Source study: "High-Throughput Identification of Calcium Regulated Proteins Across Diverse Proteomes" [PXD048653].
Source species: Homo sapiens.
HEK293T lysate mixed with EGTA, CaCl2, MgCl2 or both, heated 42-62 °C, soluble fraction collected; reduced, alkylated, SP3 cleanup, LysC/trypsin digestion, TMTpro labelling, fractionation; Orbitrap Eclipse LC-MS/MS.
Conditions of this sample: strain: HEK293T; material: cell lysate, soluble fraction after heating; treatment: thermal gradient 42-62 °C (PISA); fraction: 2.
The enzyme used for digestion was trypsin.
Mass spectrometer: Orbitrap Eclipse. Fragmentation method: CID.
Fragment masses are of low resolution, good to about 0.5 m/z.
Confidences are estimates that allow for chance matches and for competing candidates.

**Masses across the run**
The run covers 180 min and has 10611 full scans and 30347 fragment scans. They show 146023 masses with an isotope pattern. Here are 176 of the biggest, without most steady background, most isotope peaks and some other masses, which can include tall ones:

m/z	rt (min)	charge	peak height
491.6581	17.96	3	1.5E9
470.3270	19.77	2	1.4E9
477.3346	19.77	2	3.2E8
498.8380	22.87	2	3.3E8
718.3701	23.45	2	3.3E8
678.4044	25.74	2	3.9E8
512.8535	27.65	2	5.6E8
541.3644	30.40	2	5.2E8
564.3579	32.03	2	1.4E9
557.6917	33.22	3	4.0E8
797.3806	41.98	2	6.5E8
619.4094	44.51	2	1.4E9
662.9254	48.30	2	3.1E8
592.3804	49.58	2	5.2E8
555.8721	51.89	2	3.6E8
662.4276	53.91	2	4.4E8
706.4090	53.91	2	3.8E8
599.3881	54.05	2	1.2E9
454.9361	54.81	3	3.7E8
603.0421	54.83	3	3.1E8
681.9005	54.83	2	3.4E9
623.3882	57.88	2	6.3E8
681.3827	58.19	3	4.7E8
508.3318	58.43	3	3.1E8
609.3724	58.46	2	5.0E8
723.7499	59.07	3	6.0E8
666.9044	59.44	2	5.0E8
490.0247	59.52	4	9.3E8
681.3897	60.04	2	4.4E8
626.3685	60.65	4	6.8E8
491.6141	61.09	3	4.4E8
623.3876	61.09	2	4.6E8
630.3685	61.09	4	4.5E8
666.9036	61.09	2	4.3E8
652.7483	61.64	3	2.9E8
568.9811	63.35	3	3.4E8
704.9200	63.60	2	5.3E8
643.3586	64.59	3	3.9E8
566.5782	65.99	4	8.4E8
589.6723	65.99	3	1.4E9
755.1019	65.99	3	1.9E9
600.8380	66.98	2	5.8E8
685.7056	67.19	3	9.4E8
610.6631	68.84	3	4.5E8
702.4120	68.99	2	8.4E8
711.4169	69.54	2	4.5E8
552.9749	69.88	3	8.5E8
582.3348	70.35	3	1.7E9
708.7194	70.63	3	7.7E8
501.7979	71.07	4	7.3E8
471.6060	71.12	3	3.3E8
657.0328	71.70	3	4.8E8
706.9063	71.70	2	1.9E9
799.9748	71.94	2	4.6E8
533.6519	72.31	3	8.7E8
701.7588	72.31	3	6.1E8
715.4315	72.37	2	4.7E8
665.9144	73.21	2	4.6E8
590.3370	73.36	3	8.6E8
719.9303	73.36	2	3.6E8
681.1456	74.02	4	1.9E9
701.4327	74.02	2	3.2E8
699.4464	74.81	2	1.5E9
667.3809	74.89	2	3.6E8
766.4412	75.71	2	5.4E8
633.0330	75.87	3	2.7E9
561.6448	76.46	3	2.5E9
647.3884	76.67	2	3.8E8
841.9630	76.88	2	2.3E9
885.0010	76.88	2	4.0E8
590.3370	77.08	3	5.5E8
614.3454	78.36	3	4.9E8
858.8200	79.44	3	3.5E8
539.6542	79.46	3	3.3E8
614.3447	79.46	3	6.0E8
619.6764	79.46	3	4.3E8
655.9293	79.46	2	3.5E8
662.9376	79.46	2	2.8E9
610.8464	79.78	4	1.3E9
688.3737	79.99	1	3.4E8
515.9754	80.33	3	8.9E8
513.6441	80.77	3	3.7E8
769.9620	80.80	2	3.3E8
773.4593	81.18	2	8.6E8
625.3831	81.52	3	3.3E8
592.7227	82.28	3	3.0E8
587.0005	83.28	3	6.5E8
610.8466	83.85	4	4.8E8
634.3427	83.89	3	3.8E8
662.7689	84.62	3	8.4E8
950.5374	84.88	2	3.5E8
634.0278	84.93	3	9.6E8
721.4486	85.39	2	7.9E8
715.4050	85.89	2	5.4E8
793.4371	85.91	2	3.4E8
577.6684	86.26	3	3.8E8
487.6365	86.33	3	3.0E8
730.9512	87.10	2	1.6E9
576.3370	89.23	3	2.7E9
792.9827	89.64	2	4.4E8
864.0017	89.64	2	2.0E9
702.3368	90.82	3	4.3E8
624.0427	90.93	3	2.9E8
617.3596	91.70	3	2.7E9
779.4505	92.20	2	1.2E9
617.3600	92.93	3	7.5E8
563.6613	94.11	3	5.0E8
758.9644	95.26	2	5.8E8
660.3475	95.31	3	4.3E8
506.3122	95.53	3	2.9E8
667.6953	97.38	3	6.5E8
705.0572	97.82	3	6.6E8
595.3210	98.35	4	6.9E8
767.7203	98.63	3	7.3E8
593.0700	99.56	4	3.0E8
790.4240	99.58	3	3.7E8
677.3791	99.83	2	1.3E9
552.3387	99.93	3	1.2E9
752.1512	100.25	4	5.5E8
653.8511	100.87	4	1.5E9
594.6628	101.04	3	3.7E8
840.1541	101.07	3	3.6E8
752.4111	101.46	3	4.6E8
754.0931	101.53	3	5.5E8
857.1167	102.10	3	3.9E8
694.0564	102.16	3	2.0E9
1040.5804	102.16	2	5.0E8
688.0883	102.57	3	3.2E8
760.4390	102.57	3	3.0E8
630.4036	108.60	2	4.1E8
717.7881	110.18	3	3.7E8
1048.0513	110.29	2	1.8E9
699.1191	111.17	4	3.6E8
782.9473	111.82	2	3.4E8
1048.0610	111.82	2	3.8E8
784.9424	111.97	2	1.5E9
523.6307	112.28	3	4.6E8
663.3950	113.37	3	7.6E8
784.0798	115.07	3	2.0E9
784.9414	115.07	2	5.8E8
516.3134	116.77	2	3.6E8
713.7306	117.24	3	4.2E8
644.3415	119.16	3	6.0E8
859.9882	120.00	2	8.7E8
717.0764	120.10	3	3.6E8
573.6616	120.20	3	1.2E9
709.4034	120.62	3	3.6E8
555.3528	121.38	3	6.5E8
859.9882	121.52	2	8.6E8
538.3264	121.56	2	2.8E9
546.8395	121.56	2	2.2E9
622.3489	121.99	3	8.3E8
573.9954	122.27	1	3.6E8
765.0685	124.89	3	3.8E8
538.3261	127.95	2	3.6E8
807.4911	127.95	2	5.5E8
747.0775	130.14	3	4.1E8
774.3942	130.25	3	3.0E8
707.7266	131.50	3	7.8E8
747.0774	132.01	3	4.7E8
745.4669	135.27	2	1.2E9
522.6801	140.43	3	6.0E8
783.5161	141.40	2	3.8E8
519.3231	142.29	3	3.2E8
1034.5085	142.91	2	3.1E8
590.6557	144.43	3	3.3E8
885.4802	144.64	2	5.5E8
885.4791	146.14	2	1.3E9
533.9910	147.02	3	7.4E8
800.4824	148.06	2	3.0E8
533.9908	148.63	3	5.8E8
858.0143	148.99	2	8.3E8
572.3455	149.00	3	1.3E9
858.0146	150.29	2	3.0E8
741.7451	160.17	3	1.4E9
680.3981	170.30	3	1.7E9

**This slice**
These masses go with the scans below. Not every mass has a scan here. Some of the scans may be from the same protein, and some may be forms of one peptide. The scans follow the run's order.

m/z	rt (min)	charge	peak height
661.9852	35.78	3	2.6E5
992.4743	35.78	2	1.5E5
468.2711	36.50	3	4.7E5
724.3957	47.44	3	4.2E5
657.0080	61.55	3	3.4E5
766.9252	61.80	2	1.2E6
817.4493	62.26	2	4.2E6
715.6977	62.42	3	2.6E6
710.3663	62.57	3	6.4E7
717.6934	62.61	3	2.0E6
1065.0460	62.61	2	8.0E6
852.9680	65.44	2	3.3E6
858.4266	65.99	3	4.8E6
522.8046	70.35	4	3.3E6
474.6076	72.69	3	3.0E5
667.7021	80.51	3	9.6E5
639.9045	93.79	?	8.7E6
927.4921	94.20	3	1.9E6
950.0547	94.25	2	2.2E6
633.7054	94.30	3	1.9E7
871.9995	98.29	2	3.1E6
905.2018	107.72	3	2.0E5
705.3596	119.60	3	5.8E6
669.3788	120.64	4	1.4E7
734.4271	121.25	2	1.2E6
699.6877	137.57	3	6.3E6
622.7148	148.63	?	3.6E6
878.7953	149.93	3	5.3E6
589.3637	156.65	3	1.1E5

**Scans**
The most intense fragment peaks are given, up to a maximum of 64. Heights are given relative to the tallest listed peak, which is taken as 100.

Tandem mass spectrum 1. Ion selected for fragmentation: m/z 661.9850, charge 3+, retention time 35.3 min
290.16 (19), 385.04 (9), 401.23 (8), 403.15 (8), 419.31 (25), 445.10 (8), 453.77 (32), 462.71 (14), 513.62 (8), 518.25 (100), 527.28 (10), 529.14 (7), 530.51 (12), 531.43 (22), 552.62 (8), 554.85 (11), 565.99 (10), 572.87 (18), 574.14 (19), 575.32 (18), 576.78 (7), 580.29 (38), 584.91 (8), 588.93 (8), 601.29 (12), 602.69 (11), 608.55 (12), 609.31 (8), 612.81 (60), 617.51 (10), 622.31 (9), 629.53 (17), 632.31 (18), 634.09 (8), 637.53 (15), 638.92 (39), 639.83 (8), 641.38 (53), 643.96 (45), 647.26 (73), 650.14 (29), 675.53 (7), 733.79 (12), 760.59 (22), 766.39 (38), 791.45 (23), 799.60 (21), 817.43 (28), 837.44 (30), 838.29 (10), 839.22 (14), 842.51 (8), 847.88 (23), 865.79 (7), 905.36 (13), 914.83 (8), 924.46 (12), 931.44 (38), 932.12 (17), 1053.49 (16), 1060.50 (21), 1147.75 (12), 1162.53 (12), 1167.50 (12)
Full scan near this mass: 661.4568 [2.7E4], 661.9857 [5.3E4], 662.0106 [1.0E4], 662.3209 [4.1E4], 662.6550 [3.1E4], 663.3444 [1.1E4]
Potential peptides:
  (tmtpro)-SSTGEASENGLEDIDR	high
Identified fragments:
| m/z | ion |
|---|---|
| 290.16 | y2 |
| 403.15 | y3 |
| 518.25 | y4 |
| 647.26 | y5 |
| 817.43 | y7 |
| 931.44 | y8 |
| 1060.50 | y9 |
| 574.14 | y10^2 |
| 580.29 | b3 |
| 766.39 | b5 |
| 837.44 | b6 |
| 924.46 | b7 |
| 1053.49 | b8 |
| 527.28 | b8^2 |
| 1167.50 | b9 |
| 612.81 | b10^2 |
| 733.79 | b12^2 |
| 791.45 | b13^2 |
| 847.88 | b14^2 |
| 905.36 | b15^2 |
| 838.29 | b6 13C |

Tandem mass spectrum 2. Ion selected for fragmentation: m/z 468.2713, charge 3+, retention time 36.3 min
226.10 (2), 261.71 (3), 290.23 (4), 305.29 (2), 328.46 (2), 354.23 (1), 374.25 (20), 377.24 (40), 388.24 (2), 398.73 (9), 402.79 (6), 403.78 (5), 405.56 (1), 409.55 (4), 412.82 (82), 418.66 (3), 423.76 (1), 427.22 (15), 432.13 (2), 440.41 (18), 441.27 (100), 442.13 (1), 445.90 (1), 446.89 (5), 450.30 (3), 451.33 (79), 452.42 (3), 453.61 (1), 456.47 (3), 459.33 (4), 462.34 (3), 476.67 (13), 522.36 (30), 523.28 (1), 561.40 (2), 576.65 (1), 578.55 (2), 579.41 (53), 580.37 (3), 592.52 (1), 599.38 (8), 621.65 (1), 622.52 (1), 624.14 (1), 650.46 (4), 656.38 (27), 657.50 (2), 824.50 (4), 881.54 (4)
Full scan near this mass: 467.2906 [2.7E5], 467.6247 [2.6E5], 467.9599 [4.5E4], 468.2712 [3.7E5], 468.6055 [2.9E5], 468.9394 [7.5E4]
Potential peptides:
  (tmtpro)-YMGPAGAK(tmtpro)	high
Identified fragments:
| m/z | ion |
|---|---|
| 451.33 | y1 |
| 522.36 | y2 |
| 261.71 | y2^2 |
| 579.41 | y3 |
| 290.23 | y3^2 |
| 650.46 | y4 |
| 374.25 | y5^2 |
| 402.79 | y6^2 |
| 599.38 | b2 |
| 656.38 | b3 |
| 377.24 | b4^2 |
| 824.50 | b5 |
| 412.82 | b5^2 |
| 881.54 | b6 |
| 441.27 | b6^2 |
| 476.67 | b7^2 |
| 440.41 | a1 |
| 462.34 | precursor-H2O^3 |
| 452.42 | y1 13C |
| 523.28 | y2 13C |
| 580.37 | y3 13C |
| 657.50 | b3 13C |

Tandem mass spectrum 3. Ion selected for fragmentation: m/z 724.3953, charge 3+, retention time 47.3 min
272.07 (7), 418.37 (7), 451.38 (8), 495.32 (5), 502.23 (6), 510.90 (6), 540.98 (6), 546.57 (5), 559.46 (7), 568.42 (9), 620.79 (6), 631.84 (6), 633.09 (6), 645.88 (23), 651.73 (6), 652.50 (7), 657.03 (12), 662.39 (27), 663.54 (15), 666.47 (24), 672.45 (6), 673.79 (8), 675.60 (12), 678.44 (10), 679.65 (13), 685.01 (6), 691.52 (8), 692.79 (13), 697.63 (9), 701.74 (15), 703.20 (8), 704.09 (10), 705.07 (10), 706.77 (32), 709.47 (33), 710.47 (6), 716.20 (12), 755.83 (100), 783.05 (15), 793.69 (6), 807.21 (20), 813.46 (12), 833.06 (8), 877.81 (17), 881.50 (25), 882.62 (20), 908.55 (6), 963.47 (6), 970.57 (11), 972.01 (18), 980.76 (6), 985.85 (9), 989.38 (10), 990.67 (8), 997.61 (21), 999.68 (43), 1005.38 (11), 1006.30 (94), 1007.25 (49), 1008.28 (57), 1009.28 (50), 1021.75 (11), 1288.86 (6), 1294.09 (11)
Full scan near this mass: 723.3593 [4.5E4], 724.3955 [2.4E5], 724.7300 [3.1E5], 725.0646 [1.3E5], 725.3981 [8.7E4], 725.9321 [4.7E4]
Potential peptides: none found

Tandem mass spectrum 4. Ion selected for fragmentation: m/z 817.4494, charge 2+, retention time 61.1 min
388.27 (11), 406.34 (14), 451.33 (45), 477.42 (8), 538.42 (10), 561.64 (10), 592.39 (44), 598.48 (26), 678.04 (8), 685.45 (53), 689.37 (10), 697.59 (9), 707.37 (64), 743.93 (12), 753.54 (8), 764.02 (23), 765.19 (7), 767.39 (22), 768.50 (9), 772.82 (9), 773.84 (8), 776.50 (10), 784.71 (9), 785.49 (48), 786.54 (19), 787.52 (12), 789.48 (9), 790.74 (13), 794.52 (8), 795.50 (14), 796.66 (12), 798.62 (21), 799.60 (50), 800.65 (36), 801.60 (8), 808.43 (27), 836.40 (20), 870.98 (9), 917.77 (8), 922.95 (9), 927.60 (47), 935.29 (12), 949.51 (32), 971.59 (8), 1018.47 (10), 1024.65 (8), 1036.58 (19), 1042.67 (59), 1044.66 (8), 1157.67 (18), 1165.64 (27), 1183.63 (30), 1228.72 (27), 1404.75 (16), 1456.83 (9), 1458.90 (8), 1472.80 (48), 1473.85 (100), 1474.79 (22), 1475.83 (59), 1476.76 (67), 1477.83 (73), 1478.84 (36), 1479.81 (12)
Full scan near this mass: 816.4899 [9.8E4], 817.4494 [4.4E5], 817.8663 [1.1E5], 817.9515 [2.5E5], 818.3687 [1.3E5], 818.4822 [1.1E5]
Potential peptides:
  (tmtpro)-TADDELSFK(tmtpro)	high
Identified fragments:
| m/z | ion |
|---|---|
| 451.33 | y1 |
| 598.48 | y2 |
| 685.45 | y3 |
| 798.62 | y4 |
| 927.60 | y5 |
| 1042.67 | y6 |
| 1157.67 | y7 |
| 1228.72 | y8 |
| 406.34 | b1 |
| 477.42 | b2 |
| 592.39 | b3 |
| 707.37 | b4 |
| 836.40 | b5 |
| 949.51 | b6 |
| 1036.58 | b7 |
| 1183.63 | b8 |
| 1024.65 | y6-H2O |
| 689.37 | b4-H2O |
| 1018.47 | b7-H2O |
| 1165.64 | b8-H2O |

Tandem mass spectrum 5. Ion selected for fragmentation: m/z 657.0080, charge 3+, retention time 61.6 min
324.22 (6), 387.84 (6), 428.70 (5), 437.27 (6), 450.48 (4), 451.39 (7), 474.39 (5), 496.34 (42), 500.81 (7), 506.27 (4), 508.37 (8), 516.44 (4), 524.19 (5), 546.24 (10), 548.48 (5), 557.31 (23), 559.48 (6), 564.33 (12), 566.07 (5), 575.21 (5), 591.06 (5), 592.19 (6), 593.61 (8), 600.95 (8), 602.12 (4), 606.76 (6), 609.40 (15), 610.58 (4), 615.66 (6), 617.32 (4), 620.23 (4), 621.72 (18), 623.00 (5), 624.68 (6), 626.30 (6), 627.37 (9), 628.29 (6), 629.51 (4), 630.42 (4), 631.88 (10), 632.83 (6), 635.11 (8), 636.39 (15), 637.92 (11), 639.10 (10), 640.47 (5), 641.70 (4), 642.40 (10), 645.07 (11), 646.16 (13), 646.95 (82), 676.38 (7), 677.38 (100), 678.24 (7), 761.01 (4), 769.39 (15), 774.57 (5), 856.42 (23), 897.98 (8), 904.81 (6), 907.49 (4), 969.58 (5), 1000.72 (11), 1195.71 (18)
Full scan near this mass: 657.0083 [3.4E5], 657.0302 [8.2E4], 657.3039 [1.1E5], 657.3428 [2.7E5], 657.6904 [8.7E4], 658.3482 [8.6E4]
Potential peptides:
  (tmtpro)-DGSLPPELSC(cam)IPSHR	high
Identified fragments:
| m/z | ion |
|---|---|
| 496.34 | y4 |
| 609.40 | y5 |
| 769.39 | y6 |
| 856.42 | y7 |
| 428.70 | y7^2 |
| 969.58 | y8 |
| 1195.71 | y10 |
| 646.95 | y11^2 |
| 564.33 | b3 |
| 677.38 | b4 |
| 774.57 | b5 |
| 500.81 | b7^2 |
| 557.31 | b8^2 |
| 600.95 | b9^2 |
| 897.98 | b14^2 |
| 637.92 | y11-H2O^2 |
| 546.24 | b3-H2O |
| 610.58 | y5 13C |
| 678.24 | b4 13C |

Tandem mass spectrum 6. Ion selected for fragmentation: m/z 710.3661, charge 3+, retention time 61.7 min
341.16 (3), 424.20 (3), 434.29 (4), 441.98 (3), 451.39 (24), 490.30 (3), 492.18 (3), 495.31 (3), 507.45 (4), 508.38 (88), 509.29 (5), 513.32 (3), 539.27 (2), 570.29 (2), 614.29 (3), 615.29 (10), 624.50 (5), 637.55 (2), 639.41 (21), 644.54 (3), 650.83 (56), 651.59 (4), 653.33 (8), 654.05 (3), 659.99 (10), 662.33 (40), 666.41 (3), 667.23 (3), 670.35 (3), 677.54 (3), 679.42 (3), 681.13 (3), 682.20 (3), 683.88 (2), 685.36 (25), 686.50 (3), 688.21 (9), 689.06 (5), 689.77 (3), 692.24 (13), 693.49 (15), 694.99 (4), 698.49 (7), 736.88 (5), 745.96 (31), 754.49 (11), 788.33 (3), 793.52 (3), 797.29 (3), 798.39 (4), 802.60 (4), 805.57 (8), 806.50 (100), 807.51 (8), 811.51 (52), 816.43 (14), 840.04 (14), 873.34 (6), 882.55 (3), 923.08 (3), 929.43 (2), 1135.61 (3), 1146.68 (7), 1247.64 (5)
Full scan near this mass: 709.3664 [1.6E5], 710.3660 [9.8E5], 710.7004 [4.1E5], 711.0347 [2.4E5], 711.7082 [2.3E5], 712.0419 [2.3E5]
Potential peptides:
  (tmtpro)-EC(cam)VLPGGETAGDMGK(tmtpro)	high
Identified fragments:
| m/z | ion |
|---|---|
| 451.39 | y1 |
| 508.38 | y2 |
| 639.41 | y3 |
| 754.49 | y4 |
| 811.51 | y5 |
| 882.55 | y6 |
| 662.33 | y11^2 |
| 434.29 | b1 |
| 693.49 | b3 |
| 806.50 | b4 |
| 1146.68 | b8 |
| 1247.64 | b9 |
| 624.50 | b9^2 |
| 659.99 | b10^2 |
| 688.21 | b11^2 |
| 745.96 | b12^2 |
| 793.52 | y5-H2O |
| 615.29 | b9-H2O^2 |
| 650.83 | b10-H2O^2 |
| 679.42 | b11-H2O^2 |
| 807.51 | b4 13C |

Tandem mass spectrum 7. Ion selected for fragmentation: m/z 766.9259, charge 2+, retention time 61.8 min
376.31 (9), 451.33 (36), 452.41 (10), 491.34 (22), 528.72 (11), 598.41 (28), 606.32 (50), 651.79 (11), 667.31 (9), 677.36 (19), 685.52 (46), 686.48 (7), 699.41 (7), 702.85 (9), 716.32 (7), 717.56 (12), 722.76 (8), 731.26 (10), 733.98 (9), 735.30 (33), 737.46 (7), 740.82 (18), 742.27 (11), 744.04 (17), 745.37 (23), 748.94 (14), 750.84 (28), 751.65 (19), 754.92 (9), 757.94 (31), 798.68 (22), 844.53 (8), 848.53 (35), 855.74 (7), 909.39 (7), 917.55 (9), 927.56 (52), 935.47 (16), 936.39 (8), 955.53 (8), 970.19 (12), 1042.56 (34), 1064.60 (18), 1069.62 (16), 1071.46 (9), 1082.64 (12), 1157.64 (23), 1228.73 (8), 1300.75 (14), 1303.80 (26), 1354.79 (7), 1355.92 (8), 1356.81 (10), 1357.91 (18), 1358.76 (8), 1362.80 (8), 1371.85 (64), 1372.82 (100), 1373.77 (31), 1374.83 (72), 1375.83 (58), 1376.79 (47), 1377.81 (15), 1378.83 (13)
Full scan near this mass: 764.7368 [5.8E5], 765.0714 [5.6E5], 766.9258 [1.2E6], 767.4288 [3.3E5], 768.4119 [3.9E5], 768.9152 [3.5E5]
Relative to scan 4, the neutral mass is about 101.05 Da lighter. Recurring here: scan 4's y1, y2, y3, y5, y6 and y7. Moved by the same mass: that scan's b2 to 376.31 (b1 here), b3 to 491.34 (b2 here), b4 to 606.32 (b3 here), b5 to 735.30 (b4 here), b6 to 848.53 (b5 here).
Potential peptides:
  (tmtpro)-ADDELSFK(tmtpro)	high
Identified fragments:
| m/z | ion |
|---|---|
| 451.33 | y1 |
| 598.41 | y2 |
| 685.52 | y3 |
| 927.56 | y5 |
| 1042.56 | y6 |
| 1157.64 | y7 |
| 376.31 | b1 |
| 491.34 | b2 |
| 606.32 | b3 |
| 735.30 | b4 |
| 848.53 | b5 |
| 935.47 | b6 |
| 1082.64 | b7 |
| 917.55 | b6-H2O |
| 1064.60 | b7-H2O |
| 757.94 | precursor-H2O^2 |
| 452.41 | y1 13C |
| 686.48 | y3 13C |
| 936.39 | b6 13C |

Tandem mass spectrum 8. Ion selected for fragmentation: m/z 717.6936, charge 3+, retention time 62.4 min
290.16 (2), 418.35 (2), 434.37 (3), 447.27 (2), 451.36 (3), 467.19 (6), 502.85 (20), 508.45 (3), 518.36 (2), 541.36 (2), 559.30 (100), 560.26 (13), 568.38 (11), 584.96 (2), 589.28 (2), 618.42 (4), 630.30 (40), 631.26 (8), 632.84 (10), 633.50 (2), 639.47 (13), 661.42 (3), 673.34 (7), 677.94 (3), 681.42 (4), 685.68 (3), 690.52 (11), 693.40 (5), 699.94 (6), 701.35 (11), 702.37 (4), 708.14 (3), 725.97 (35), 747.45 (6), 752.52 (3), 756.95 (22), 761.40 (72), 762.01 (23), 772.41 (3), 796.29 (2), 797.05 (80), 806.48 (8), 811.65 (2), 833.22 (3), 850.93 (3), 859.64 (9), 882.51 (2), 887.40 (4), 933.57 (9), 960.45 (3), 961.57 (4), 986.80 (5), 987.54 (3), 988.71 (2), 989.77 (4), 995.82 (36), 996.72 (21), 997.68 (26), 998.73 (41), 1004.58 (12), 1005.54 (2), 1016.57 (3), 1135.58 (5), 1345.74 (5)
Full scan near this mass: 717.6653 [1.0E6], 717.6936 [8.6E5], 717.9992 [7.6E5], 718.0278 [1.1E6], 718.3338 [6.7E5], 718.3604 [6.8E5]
Against scan 6, this peptide measures about 21.98 Da heavier. The peaks in common include that scan's b3, b4, y1, y2 and y3. Shifted by that mass, divided by the ion's charge: that scan's b12^2 to 756.95, y11^2 to 673.34.
Potential peptides:
  (tmtpro)-EC(cam)VLPGGETAGDMGK(tmtpro) with a sodium ion in place of a proton (+21.982 Da) (unlocalised)	fairly high
Identified fragments:
| m/z | ion |
|---|---|
| 451.36 | y1 |
| 508.45 | y2 |
| 639.47 | y3 |
| 1345.74 | y11 |
| 673.34 | y11^2 |
| 859.64 | y14^2 |
| 693.40 | b3 |
| 806.48 | b4 |
| 960.45 | b6 |
| 756.95 | b12^2 |
| 887.40 | y6-NH3 |
| 987.54 | y7-H2O |
| 988.71 | y7-H2O 13C |

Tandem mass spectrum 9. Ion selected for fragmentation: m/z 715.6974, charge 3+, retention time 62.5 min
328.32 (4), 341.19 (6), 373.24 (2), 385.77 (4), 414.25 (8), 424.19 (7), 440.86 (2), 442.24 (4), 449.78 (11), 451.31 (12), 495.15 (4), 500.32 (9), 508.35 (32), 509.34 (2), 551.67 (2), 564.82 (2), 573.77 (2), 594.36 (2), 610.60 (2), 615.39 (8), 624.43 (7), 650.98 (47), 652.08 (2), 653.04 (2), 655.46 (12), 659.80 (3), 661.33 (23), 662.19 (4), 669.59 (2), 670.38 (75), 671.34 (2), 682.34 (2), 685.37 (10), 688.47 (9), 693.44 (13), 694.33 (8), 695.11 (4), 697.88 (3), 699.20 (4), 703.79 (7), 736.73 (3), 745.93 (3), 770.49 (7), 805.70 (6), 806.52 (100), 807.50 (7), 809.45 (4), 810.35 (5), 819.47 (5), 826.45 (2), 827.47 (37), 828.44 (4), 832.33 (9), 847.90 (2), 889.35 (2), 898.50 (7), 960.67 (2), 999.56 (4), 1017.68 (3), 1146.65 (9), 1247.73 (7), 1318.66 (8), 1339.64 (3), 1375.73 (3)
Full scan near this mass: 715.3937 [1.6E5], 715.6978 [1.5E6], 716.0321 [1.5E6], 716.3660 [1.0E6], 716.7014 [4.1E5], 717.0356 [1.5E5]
Against scan 6, the neutral mass is about 15.99 Da heavier. The peaks in common include that scan's b8, b9, b9^2, b10^2, b11^2, b12^2, y1 and y2. Shifted by that mass, divided by the ion's charge: that scan's y3 to 655.46, y4 to 770.49, y5 to 827.47, y6 to 898.50, y11^2 to 670.38.
Potential peptides:
  (tmtpro)-EC(cam)VLPGGETAGDM(ox)GK(tmtpro)	high
Identified fragments:
| m/z | ion |
|---|---|
| 451.31 | y1 |
| 508.35 | y2 |
| 655.46 | y3 |
| 328.32 | y3^2 |
| 770.49 | y4 |
| 385.77 | y4^2 |
| 827.47 | y5 |
| 414.25 | y5^2 |
| 898.50 | y6 |
| 449.78 | y6^2 |
| 1339.64 | y11 |
| 670.38 | y11^2 |
| 594.36 | b2 |
| 693.44 | b3 |
| 806.52 | b4 |
| 960.67 | b6 |
| 1017.68 | b7 |
| 1146.65 | b8 |
| 573.77 | b8^2 |
| 1247.73 | b9 |
| 624.43 | b9^2 |
| 1318.66 | b10 |
| 659.80 | b10^2 |
| 1375.73 | b11 |
| 688.47 | b11^2 |
| 745.93 | b12^2 |
| 819.47 | b13^2 |
| 809.45 | y5-H2O |
| 661.33 | y11-H2O^2 |
| 615.39 | b9-H2O^2 |
| 650.98 | b10-H2O^2 |
| 500.32 | y7^2 or b7-H2O^2 |
| 509.34 | y2 13C |
| 807.50 | b4 13C |
| 828.44 | y5 13C |

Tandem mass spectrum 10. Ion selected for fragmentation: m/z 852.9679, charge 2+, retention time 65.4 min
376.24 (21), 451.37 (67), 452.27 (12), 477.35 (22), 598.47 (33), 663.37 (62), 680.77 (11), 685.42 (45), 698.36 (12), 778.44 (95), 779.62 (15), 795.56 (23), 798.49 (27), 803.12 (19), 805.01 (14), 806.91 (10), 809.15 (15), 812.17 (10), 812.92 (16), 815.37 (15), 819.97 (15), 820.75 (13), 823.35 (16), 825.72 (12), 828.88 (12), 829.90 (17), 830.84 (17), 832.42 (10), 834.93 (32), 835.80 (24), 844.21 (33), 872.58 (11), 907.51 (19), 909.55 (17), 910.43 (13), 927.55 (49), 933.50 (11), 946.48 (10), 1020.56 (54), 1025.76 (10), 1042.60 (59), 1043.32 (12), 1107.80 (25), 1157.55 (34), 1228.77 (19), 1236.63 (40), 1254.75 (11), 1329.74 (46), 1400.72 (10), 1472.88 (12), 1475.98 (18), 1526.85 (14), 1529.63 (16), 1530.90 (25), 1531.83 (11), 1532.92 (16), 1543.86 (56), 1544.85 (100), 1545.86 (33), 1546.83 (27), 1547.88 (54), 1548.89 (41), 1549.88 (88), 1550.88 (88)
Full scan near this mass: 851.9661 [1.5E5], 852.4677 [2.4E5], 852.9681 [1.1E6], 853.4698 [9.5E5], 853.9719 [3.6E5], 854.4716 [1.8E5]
Compared with scan 4, this peptide measures about 71.04 Da heavier. Shared peaks include scan 4's y1, y2, y3, y4, y5, y6, y7 and y8. Moved by the same mass: that scan's b1 to 477.35 (b2 here), b3 to 663.37 (b4 here), b4 to 778.44 (b5 here), b5 to 907.51 (b6 here), b6 to 1020.56 (b7 here).
Potential peptides:
  (tmtpro)-ATADDELSFK(tmtpro)	high
Identified fragments:
| m/z | ion |
|---|---|
| 451.37 | y1 |
| 598.47 | y2 |
| 685.42 | y3 |
| 798.49 | y4 |
| 927.55 | y5 |
| 1042.60 | y6 |
| 1157.55 | y7 |
| 1228.77 | y8 |
| 1329.74 | y9 |
| 376.24 | b1 |
| 477.35 | b2 |
| 663.37 | b4 |
| 778.44 | b5 |
| 907.51 | b6 |
| 1020.56 | b7 |
| 1254.75 | b9 |
| 909.55 | y5-H2O |
| 1236.63 | b9-H2O |
| 844.21 | precursor-H2O^2 |
| 452.27 | y1 13C |
| 779.62 | b5 13C |

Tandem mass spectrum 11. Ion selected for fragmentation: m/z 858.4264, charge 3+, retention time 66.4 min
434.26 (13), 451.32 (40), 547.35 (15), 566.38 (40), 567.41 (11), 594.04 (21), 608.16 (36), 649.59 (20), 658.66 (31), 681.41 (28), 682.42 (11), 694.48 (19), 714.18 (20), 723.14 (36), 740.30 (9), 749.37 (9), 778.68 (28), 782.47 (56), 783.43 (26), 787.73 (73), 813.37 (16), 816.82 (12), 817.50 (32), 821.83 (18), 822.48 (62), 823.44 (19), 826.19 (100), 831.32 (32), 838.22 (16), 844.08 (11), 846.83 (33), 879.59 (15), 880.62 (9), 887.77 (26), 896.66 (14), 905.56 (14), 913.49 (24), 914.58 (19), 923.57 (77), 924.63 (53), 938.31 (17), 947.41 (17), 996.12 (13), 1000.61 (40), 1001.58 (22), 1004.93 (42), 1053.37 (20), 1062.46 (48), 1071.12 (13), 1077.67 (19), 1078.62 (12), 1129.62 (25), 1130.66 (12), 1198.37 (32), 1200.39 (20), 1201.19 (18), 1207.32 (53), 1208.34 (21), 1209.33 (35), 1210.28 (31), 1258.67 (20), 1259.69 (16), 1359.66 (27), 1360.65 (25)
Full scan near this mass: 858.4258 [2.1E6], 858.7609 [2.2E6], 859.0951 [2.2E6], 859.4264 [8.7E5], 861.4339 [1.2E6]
Potential peptides:
  (tmtpro)-ELFQTPGHTEESMTDDK(tmtpro)	high
Identified fragments:
| m/z | ion |
|---|---|
| 451.32 | y1 |
| 566.38 | y2 |
| 681.41 | y3 |
| 782.47 | y4 |
| 913.49 | y5 |
| 1000.61 | y6 |
| 1129.62 | y7 |
| 1258.67 | y8 |
| 1359.66 | y9 |
| 826.19 | y12^2 |
| 434.26 | b1 |
| 547.35 | b2 |
| 694.48 | b3 |
| 822.48 | b4 |
| 923.57 | b5 |
| 1077.67 | b7 |
| 608.16 | b8^2 |
| 658.66 | b9^2 |
| 723.14 | b10^2 |
| 787.73 | b11^2 |
| 831.32 | b12^2 |
| 896.66 | b13^2 |
| 1062.46 | b16^2 |
| 905.56 | b5-H2O |
| 649.59 | b9-H2O^2 |
| 567.41 | y2 13C |
| 682.42 | y3 13C |
| 783.43 | y4 13C |
| 823.44 | b4 13C |
| 924.63 | b5 13C |
| 1001.58 | y6 13C |
| 1078.62 | b7 13C |
| 1130.66 | y7 13C |
| 1259.69 | y8 13C |
| 1360.65 | y9 13C |

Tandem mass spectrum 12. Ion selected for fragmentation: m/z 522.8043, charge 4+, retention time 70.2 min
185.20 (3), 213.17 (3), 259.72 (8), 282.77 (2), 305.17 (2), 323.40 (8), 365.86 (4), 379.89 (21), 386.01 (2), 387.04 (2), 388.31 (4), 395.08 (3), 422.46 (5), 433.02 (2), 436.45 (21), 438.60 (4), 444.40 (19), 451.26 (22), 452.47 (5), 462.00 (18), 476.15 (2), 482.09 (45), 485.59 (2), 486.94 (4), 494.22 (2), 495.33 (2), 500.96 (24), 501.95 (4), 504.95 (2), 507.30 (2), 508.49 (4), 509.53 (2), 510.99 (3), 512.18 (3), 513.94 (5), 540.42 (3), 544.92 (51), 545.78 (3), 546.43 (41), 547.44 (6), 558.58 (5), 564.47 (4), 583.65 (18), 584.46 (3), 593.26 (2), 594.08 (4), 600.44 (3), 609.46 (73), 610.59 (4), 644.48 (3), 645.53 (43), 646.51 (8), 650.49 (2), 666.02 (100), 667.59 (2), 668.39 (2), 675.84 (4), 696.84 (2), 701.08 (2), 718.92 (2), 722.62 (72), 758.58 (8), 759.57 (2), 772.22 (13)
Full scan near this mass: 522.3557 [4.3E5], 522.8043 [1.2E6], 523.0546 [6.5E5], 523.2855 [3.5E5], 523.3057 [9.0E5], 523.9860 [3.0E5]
Potential peptides:
  K(tmtpro)LVILEGELERAEER	fairly high
Identified fragments:
| m/z | ion |
|---|---|
| 544.92 | y9^2 |
| 609.46 | y10^2 |
| 666.02 | y11^2 |
| 444.40 | y11^3 |
| 722.62 | y12^2 |
| 482.09 | y12^3 |
| 772.22 | y13^2 |
| 546.43 | b2 |
| 645.53 | b3 |
| 323.40 | b3^2 |
| 758.58 | b4 |
| 379.89 | b4^2 |
| 436.45 | b5^2 |
| 500.96 | b6^2 |
| 594.08 | b8^2 |
| 650.49 | b9^2 |
| 547.44 | b2 13C |
| 646.51 | b3 13C |
| 759.57 | b4 13C |

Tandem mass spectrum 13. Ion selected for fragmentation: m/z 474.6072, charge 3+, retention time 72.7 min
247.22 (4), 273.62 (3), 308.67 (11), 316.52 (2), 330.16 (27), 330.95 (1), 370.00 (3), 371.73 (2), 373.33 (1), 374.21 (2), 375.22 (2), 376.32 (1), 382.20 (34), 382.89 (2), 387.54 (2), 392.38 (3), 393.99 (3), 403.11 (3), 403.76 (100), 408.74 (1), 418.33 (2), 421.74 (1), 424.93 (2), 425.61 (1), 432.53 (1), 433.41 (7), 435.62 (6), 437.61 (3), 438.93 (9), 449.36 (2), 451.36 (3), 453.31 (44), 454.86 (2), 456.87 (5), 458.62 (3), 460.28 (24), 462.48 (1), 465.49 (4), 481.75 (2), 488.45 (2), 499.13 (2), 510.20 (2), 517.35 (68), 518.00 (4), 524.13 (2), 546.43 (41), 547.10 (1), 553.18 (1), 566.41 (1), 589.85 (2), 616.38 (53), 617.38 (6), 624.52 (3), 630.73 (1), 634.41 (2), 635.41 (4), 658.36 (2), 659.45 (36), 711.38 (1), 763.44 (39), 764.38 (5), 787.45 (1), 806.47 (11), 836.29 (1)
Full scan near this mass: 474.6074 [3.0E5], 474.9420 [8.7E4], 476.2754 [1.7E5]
Potential peptides:
  (tmtpro)-QLLM(ox)VGGLDR	high
Identified fragments:
| m/z | ion |
|---|---|
| 460.28 | y4 |
| 517.35 | y5 |
| 616.38 | y6 |
| 308.67 | y6^2 |
| 763.44 | y7 |
| 382.20 | y7^2 |
| 438.93 | y8^2 |
| 433.41 | b1 |
| 546.43 | b2 |
| 659.45 | b3 |
| 330.16 | b3^2 |
| 806.47 | b4 |
| 403.76 | b4^2 |
| 453.31 | b5^2 |
| 624.52 | b9^2 |
| 617.38 | y6 13C |
| 764.38 | y7 13C |

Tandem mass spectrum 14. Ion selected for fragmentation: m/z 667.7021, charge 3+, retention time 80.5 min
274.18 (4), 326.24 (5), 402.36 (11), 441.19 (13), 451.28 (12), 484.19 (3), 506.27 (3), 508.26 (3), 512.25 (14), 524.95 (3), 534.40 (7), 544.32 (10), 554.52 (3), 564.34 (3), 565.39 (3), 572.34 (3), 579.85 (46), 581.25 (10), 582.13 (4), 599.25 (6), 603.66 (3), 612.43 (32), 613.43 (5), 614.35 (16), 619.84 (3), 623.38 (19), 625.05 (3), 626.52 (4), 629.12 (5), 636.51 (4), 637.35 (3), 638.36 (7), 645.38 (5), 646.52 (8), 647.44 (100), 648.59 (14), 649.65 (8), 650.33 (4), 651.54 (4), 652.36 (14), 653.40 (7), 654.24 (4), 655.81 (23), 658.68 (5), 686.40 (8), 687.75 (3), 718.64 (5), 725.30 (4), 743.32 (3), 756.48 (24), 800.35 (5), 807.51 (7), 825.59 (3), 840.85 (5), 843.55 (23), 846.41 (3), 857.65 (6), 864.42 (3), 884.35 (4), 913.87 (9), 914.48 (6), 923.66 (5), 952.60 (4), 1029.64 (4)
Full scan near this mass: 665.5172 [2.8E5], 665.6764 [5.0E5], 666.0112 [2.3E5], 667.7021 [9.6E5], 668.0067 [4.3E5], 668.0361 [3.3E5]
Potential peptides:
  (tmtpro)-ASAIPLDDASSGPIQVR	high
Identified fragments:
| m/z | ion |
|---|---|
| 274.18 | y2 |
| 402.36 | y3 |
| 612.43 | y5 |
| 756.48 | y7 |
| 843.55 | y8 |
| 914.48 | y9 |
| 1029.64 | y10 |
| 534.40 | b3 |
| 647.44 | b4 |
| 857.65 | b6 |
| 544.32 | b8^2 |
| 579.85 | b9^2 |
| 623.38 | b10^2 |
| 913.87 | b16^2 |
| 652.36 | y6-NH3 |
| 614.35 | b10-H2O^2 |
| 613.43 | y5 13C |
| 648.59 | b4 13C |
| 653.40 | y6-NH3 13C |

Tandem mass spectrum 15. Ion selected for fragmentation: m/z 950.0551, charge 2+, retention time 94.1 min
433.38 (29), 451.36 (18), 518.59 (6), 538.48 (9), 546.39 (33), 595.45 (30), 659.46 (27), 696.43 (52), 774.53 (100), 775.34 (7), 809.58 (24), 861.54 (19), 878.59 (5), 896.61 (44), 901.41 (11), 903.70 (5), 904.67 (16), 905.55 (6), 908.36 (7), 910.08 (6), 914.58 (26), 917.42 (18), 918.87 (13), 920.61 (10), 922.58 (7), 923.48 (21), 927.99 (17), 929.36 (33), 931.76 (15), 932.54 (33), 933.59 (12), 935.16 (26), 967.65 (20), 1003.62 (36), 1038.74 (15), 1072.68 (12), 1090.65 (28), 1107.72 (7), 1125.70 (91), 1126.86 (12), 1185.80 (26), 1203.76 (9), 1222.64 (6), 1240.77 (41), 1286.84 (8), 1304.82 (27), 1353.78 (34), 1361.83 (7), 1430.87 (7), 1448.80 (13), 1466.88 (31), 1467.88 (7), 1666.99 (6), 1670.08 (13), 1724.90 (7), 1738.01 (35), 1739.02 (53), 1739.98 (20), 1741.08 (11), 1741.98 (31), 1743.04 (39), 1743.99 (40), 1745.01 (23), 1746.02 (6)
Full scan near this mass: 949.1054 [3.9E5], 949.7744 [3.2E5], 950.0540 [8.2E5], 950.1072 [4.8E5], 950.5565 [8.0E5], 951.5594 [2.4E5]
Potential peptides:
  (tmtpro)-QILDSAASLTGSK(tmtpro)	high
Identified fragments:
| m/z | ion |
|---|---|
| 451.36 | y1 |
| 538.48 | y2 |
| 595.45 | y3 |
| 696.43 | y4 |
| 809.58 | y5 |
| 896.61 | y6 |
| 967.65 | y7 |
| 1038.74 | y8 |
| 1125.70 | y9 |
| 1240.77 | y10 |
| 1353.78 | y11 |
| 1466.88 | y12 |
| 546.39 | b2 |
| 659.46 | b3 |
| 774.53 | b4 |
| 861.54 | b5 |
| 932.54 | b6 |
| 1003.62 | b7 |
| 1090.65 | b8 |
| 1203.76 | b9 |
| 1304.82 | b10 |
| 1361.83 | b11 |
| 1448.80 | b12 |
| 878.59 | y6-H2O |
| 1107.72 | y9-H2O |
| 1222.64 | y10-H2O |
| 914.58 | b6-H2O |
| 1072.68 | b8-H2O |
| 1185.80 | b9-H2O |
| 1286.84 | b10-H2O |
| 1430.87 | b12-H2O |
| 518.59 | a2 |
| 433.38 | b1 or y1-H2O |
| 775.34 | b4 13C |
| 933.59 | b6 13C |
| 1126.86 | y9 13C |
| 1467.88 | y12 13C |

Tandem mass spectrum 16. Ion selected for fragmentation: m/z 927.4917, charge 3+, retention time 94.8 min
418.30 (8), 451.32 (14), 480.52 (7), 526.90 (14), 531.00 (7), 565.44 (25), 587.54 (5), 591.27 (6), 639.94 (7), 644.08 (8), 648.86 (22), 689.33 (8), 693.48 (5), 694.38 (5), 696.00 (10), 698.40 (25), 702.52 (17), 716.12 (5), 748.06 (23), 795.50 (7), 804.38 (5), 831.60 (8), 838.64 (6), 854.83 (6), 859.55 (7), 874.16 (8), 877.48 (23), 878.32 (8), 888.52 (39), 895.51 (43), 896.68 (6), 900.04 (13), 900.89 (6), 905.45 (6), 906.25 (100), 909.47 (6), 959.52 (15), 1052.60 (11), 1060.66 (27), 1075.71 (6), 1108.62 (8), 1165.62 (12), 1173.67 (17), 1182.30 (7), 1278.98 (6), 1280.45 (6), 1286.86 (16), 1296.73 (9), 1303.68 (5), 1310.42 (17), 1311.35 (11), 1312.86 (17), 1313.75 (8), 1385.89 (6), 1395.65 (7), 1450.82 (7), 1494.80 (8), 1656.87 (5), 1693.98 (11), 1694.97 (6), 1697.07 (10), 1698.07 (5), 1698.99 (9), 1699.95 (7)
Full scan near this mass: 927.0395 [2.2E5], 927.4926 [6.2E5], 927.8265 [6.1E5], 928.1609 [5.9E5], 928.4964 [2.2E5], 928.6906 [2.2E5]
Potential peptides:
  (tmtpro)-LM(ox)ETQEEDVVLLTAGEHNK(tmtpro)	high
Identified fragments:
| m/z | ion |
|---|---|
| 451.32 | y1 |
| 702.52 | y3 |
| 831.60 | y4 |
| 888.52 | y5 |
| 959.52 | y6 |
| 480.52 | y6^2 |
| 1060.66 | y7 |
| 531.00 | y7^2 |
| 1173.67 | y8 |
| 587.54 | y8^2 |
| 1286.86 | y9 |
| 644.08 | y9^2 |
| 1385.89 | y10 |
| 693.48 | y10^2 |
| 1182.30 | y18^2 |
| 418.30 | b1 |
| 795.50 | b4 |
| 1052.60 | b6 |
| 526.90 | b6^2 |
| 1296.73 | b8 |
| 648.86 | b8^2 |
| 1395.65 | b9 |
| 698.40 | b9^2 |
| 1494.80 | b10 |
| 748.06 | b10^2 |
| 804.38 | b11^2 |
| 1165.62 | b18^2 |
| 905.45 | b5-H2O |
| 895.51 | a5 |
| 565.44 | y2 or b2 |

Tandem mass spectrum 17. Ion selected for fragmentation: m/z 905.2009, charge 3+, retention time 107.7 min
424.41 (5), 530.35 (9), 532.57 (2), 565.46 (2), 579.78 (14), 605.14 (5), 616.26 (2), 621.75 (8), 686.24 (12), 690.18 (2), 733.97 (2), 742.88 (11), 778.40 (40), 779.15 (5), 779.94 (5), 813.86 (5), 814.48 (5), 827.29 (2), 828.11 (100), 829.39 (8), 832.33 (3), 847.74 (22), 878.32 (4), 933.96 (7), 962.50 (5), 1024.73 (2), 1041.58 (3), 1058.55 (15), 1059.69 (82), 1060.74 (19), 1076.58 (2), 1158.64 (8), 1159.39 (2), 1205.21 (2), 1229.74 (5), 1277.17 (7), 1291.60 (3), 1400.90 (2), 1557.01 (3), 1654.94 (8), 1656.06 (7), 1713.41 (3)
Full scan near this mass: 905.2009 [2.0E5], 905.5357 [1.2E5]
Potential peptides:
  (tmtpro)-K(tmtpro)SEAPSYIAVPDPSVLK(tmtpro)	high
Identified fragments:
| m/z | ion |
|---|---|
| 847.74 | y5 |
| 424.41 | y5^2 |
| 962.50 | y6 |
| 1059.69 | y7 |
| 530.35 | y7^2 |
| 1158.64 | y8 |
| 579.78 | y8^2 |
| 1229.74 | y9 |
| 1024.73 | b4 |
| 605.14 | b6^2 |
| 686.24 | b7^2 |
| 742.88 | b8^2 |
| 778.40 | b9^2 |
| 1654.94 | b10 |
| 828.11 | b10^2 |
| 933.96 | b12^2 |
| 829.39 | y5-H2O |
| 1041.58 | y7-H2O |
| 1060.74 | y7 13C |
| 1656.06 | b10 13C |

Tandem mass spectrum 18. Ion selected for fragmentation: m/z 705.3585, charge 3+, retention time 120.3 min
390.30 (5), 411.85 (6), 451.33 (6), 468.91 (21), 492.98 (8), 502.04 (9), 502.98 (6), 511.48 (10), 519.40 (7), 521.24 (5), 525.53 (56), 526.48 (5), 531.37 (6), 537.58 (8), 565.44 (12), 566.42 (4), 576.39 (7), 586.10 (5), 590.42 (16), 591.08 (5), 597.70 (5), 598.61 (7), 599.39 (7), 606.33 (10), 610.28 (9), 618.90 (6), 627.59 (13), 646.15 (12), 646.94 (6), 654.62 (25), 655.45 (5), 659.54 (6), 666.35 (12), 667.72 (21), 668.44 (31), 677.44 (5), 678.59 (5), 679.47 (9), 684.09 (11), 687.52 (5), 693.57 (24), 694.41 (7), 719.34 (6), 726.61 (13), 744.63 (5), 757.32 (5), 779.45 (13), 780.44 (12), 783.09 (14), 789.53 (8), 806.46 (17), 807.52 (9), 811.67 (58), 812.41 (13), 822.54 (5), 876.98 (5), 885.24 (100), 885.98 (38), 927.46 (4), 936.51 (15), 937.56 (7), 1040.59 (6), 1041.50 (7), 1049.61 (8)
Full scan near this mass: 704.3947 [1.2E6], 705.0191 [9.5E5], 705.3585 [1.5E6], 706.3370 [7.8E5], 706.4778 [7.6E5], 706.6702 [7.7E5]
Potential peptides:
  (tmtpro)-NWNSPVANFIM(ox)ESQR isolated at M+1	low
Identified fragments:
| m/z | ion |
|---|---|
| 519.40 | y4 |
| 666.35 | y5 |
| 779.45 | y6 |
| 1040.59 | y8 |
| 654.62 | y11^2 |
| 719.34 | b3 |
| 806.46 | b4 |
| 537.58 | b7^2 |
| 807.52 | b4 13C |

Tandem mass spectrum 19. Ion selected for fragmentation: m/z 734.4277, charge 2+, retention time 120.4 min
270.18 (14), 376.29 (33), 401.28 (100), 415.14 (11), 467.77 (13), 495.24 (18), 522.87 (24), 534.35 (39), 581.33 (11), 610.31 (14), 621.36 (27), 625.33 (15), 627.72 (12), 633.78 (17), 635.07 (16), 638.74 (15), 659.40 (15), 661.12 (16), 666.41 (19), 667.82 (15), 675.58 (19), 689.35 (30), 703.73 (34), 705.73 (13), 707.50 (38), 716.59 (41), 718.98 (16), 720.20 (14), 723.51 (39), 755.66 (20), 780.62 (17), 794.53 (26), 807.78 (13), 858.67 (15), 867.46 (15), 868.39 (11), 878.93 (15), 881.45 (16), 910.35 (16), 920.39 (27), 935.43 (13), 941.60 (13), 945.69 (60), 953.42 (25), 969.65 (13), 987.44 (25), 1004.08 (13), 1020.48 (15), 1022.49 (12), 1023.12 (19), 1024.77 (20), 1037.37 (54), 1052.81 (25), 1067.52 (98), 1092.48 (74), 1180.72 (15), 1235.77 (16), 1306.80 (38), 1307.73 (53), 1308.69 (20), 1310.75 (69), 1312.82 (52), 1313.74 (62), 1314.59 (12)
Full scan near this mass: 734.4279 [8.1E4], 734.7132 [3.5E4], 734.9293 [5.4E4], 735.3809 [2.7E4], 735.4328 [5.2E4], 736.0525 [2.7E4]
Potential peptides:
  (tmtpro)-AFSLASADLLR	high
Identified fragments:
| m/z | ion |
|---|---|
| 401.28 | y3 |
| 858.67 | y8 |
| 945.69 | y9 |
| 1092.48 | y10 |
| 376.29 | b1 |
| 610.31 | b3 |
| 723.51 | b4 |
| 794.53 | b5 |
| 881.45 | b6 |
| 1067.52 | b8 |
| 1180.72 | b9 |
| 270.18 | y2-H2O |
| 495.24 | a2 |

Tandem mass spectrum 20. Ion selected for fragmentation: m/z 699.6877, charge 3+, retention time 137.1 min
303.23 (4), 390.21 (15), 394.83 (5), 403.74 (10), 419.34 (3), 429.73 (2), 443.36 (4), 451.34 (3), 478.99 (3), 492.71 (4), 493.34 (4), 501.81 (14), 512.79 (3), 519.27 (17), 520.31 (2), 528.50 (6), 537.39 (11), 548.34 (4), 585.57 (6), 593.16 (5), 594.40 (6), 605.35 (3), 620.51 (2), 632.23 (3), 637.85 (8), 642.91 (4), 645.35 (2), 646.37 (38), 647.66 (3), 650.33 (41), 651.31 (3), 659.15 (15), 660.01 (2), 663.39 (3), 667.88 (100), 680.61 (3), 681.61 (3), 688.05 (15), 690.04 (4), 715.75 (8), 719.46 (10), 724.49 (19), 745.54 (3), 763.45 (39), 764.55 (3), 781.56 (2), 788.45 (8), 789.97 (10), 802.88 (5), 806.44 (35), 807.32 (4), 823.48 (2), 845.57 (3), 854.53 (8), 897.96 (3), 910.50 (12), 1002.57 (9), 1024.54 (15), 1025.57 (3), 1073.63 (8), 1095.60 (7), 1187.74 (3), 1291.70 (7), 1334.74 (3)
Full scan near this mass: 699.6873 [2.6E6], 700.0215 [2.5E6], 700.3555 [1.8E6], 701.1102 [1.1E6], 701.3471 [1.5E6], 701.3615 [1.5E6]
Potential peptides:
  (tmtpro)-NWNSPVANFIMESQR	high
Identified fragments:
| m/z | ion |
|---|---|
| 303.23 | y2 |
| 390.21 | y3 |
| 519.27 | y4 |
| 650.33 | y5 |
| 763.45 | y6 |
| 910.50 | y7 |
| 1024.54 | y8 |
| 512.79 | y8^2 |
| 1095.60 | y9 |
| 548.34 | y9^2 |
| 1291.70 | y11 |
| 646.37 | y11^2 |
| 690.04 | y12^2 |
| 419.34 | b1 |
| 605.35 | b2 |
| 719.46 | b3 |
| 806.44 | b4 |
| 403.74 | b4^2 |
| 1002.57 | b6 |
| 501.81 | b6^2 |
| 1073.63 | b7 |
| 537.39 | b7^2 |
| 1187.74 | b8 |
| 594.40 | b8^2 |
| 1334.74 | b9 |
| 667.88 | b9^2 |
| 724.49 | b10^2 |
| 789.97 | b11^2 |
| 854.53 | b12^2 |
| 897.96 | b13^2 |
| 788.45 | b4-H2O |
| 659.15 | b9-H2O^2 |
| 845.57 | b12-H2O^2 |
| 520.31 | y4 13C |
| 651.31 | y5 13C |
| 764.55 | y6 13C |
| 807.32 | b4 13C |
| 1025.57 | y8 13C |

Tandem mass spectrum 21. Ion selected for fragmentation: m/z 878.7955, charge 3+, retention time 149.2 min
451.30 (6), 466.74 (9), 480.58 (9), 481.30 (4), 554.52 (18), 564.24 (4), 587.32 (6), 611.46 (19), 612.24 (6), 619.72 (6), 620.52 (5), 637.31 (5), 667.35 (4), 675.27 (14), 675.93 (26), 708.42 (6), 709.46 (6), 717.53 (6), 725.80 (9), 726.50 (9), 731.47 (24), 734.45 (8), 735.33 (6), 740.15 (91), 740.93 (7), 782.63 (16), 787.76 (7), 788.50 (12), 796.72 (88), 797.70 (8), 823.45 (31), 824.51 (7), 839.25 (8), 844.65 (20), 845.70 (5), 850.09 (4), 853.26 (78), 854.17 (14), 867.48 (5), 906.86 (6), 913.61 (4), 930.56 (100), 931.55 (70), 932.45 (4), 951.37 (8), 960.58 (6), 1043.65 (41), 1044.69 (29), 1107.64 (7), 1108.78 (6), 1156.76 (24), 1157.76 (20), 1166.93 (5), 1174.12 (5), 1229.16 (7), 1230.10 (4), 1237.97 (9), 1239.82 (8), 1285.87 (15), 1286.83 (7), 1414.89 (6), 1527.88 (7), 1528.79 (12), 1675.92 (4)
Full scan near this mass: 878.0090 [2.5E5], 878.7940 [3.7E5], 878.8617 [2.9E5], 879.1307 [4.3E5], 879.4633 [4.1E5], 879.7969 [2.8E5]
Potential peptides:
  (tmtpro)-NFAADHFNQEILPVFLNANR	high
Identified fragments:
| m/z | ion |
|---|---|
| 587.32 | y5 |
| 734.45 | y6 |
| 930.56 | y8 |
| 1043.65 | y9 |
| 1156.76 | y10 |
| 1285.87 | y11 |
| 1527.88 | y13 |
| 637.31 | b3 |
| 708.42 | b4 |
| 823.45 | b5 |
| 960.58 | b6 |
| 1107.64 | b7 |
| 554.52 | b7^2 |
| 611.46 | b8^2 |
| 675.27 | b9^2 |
| 740.15 | b10^2 |
| 796.72 | b11^2 |
| 853.26 | b12^2 |
| 913.61 | y8-NH3 |
| 824.51 | b5 13C |
| 931.55 | y8 13C |
| 1044.69 | y9 13C |
| 1157.76 | y10 13C |
| 1286.83 | y11 13C |

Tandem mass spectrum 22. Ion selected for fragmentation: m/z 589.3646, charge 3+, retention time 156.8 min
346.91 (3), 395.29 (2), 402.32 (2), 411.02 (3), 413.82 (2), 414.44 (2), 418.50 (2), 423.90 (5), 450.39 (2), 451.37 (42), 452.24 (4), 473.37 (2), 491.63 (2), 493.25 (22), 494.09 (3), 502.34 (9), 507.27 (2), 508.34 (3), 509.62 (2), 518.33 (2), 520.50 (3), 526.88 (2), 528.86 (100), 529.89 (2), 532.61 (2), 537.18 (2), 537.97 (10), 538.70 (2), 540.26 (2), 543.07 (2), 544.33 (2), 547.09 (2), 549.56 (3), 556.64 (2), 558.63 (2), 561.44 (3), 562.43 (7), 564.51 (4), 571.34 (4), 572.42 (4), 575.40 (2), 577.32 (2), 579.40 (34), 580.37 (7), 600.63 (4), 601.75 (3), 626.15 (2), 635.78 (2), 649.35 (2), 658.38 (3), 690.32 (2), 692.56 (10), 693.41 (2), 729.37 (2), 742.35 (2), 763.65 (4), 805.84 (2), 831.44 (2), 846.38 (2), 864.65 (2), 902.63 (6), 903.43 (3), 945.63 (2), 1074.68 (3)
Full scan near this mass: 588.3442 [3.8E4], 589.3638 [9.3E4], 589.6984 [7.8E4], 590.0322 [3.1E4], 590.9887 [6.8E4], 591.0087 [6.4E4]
Potential peptides:
  (tmtpro)-WAQVLTALQK(tmtpro)	high
Identified fragments:
| m/z | ion |
|---|---|
| 451.37 | y1 |
| 579.40 | y2 |
| 692.56 | y3 |
| 763.65 | y4 |
| 864.65 | y5 |
| 902.63 | b5 |
| 502.34 | b6^2 |
| 1074.68 | b7 |
| 537.97 | b7^2 |
| 561.44 | y2-H2O |
| 493.25 | b6-H2O^2 |
| 528.86 | b7-H2O^2 |
| 452.24 | y1 13C |
| 580.37 | y2 13C |
| 693.41 | y3 13C |

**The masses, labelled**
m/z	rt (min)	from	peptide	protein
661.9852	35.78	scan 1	(tmtpro)-SSTGEASENGLEDIDR	TCF25
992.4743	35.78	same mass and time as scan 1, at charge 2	(tmtpro)-SSTGEASENGLEDIDR	TCF25
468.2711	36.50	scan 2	(tmtpro)-YMGPAGAK(tmtpro)	MSH2
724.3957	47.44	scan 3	unlabelled	-
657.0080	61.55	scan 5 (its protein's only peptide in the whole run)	(tmtpro)-DGSLPPELSC(cam)IPSHR	FKBP15 (rests on one peptide)
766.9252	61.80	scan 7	(tmtpro)-ADDELSFK(tmtpro)	GRB2
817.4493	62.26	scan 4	(tmtpro)-TADDELSFK(tmtpro)	GRB2
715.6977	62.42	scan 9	(tmtpro)-EC(cam)VLPGGETAGDM(ox)GK(tmtpro)	MSH2
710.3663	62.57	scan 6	(tmtpro)-EC(cam)VLPGGETAGDMGK(tmtpro)	MSH2
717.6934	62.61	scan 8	(tmtpro)-EC(cam)VLPGGETAGDMGK(tmtpro) with a sodium ion in place of a proton (+21.982 Da) (unlocalised)	MSH2
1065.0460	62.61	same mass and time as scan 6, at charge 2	(tmtpro)-EC(cam)VLPGGETAGDMGK(tmtpro)	MSH2
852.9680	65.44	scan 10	(tmtpro)-ATADDELSFK(tmtpro)	GRB2
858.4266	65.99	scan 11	(tmtpro)-ELFQTPGHTEESMTDDK(tmtpro)	MKI67
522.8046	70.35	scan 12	K(tmtpro)LVILEGELERAEER	TPM4
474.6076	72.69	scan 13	(tmtpro)-QLLM(ox)VGGLDR	DARS2
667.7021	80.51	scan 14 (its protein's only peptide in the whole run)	(tmtpro)-ASAIPLDDASSGPIQVR	HELZ2 (rests on one peptide)
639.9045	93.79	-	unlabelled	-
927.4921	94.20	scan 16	(tmtpro)-LM(ox)ETQEEDVVLLTAGEHNK(tmtpro)	DARS2
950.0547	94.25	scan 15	(tmtpro)-QILDSAASLTGSK(tmtpro)	MKI67
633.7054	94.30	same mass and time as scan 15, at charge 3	(tmtpro)-QILDSAASLTGSK(tmtpro)	MKI67
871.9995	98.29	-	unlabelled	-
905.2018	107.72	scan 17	(tmtpro)-K(tmtpro)SEAPSYIAVPDPSVLK(tmtpro)	SCML2
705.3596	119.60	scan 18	(tmtpro)-NWNSPVANFIM(ox)ESQR isolated at M+1 (uncertain)	DARS2, if the peptide is right
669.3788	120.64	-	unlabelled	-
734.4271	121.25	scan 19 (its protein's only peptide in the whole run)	(tmtpro)-AFSLASADLLR	CCDC88C (rests on one peptide)
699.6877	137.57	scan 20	(tmtpro)-NWNSPVANFIMESQR	DARS2
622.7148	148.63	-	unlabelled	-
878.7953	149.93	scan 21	(tmtpro)-NFAADHFNQEILPVFLNANR	DARS2
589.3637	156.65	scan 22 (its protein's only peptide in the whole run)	(tmtpro)-WAQVLTALQK(tmtpro)	TBC1D14 (rests on one peptide)

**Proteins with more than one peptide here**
- Scans 2, 6, 8 and 9: 2 peptides of DNA mismatch repair protein Msh2 (MSH2, P43246). These scans cover residues 66-73 and 198-212 of its 934 residues.
- Scans 4, 7 and 10: 3 peptides of Growth factor receptor-bound protein 2 (GRB2, P62993). These scans cover residues 11-20 of its 217 residues.
- Scans 11 and 15: 2 peptides of Proliferation marker protein Ki-67 (MKI67, P46013). These scans cover residues 1682-1694 and 1959-1975 of its 3256 residues.
- Scans 13, 16, 20 and 21: 4 peptides of Aspartate--tRNA ligase, mitochondrial (DARS2, Q6PI48). These scans cover residues 248-257, 389-423 and 429-447 of its 645 residues. Scan 18 may belong here too.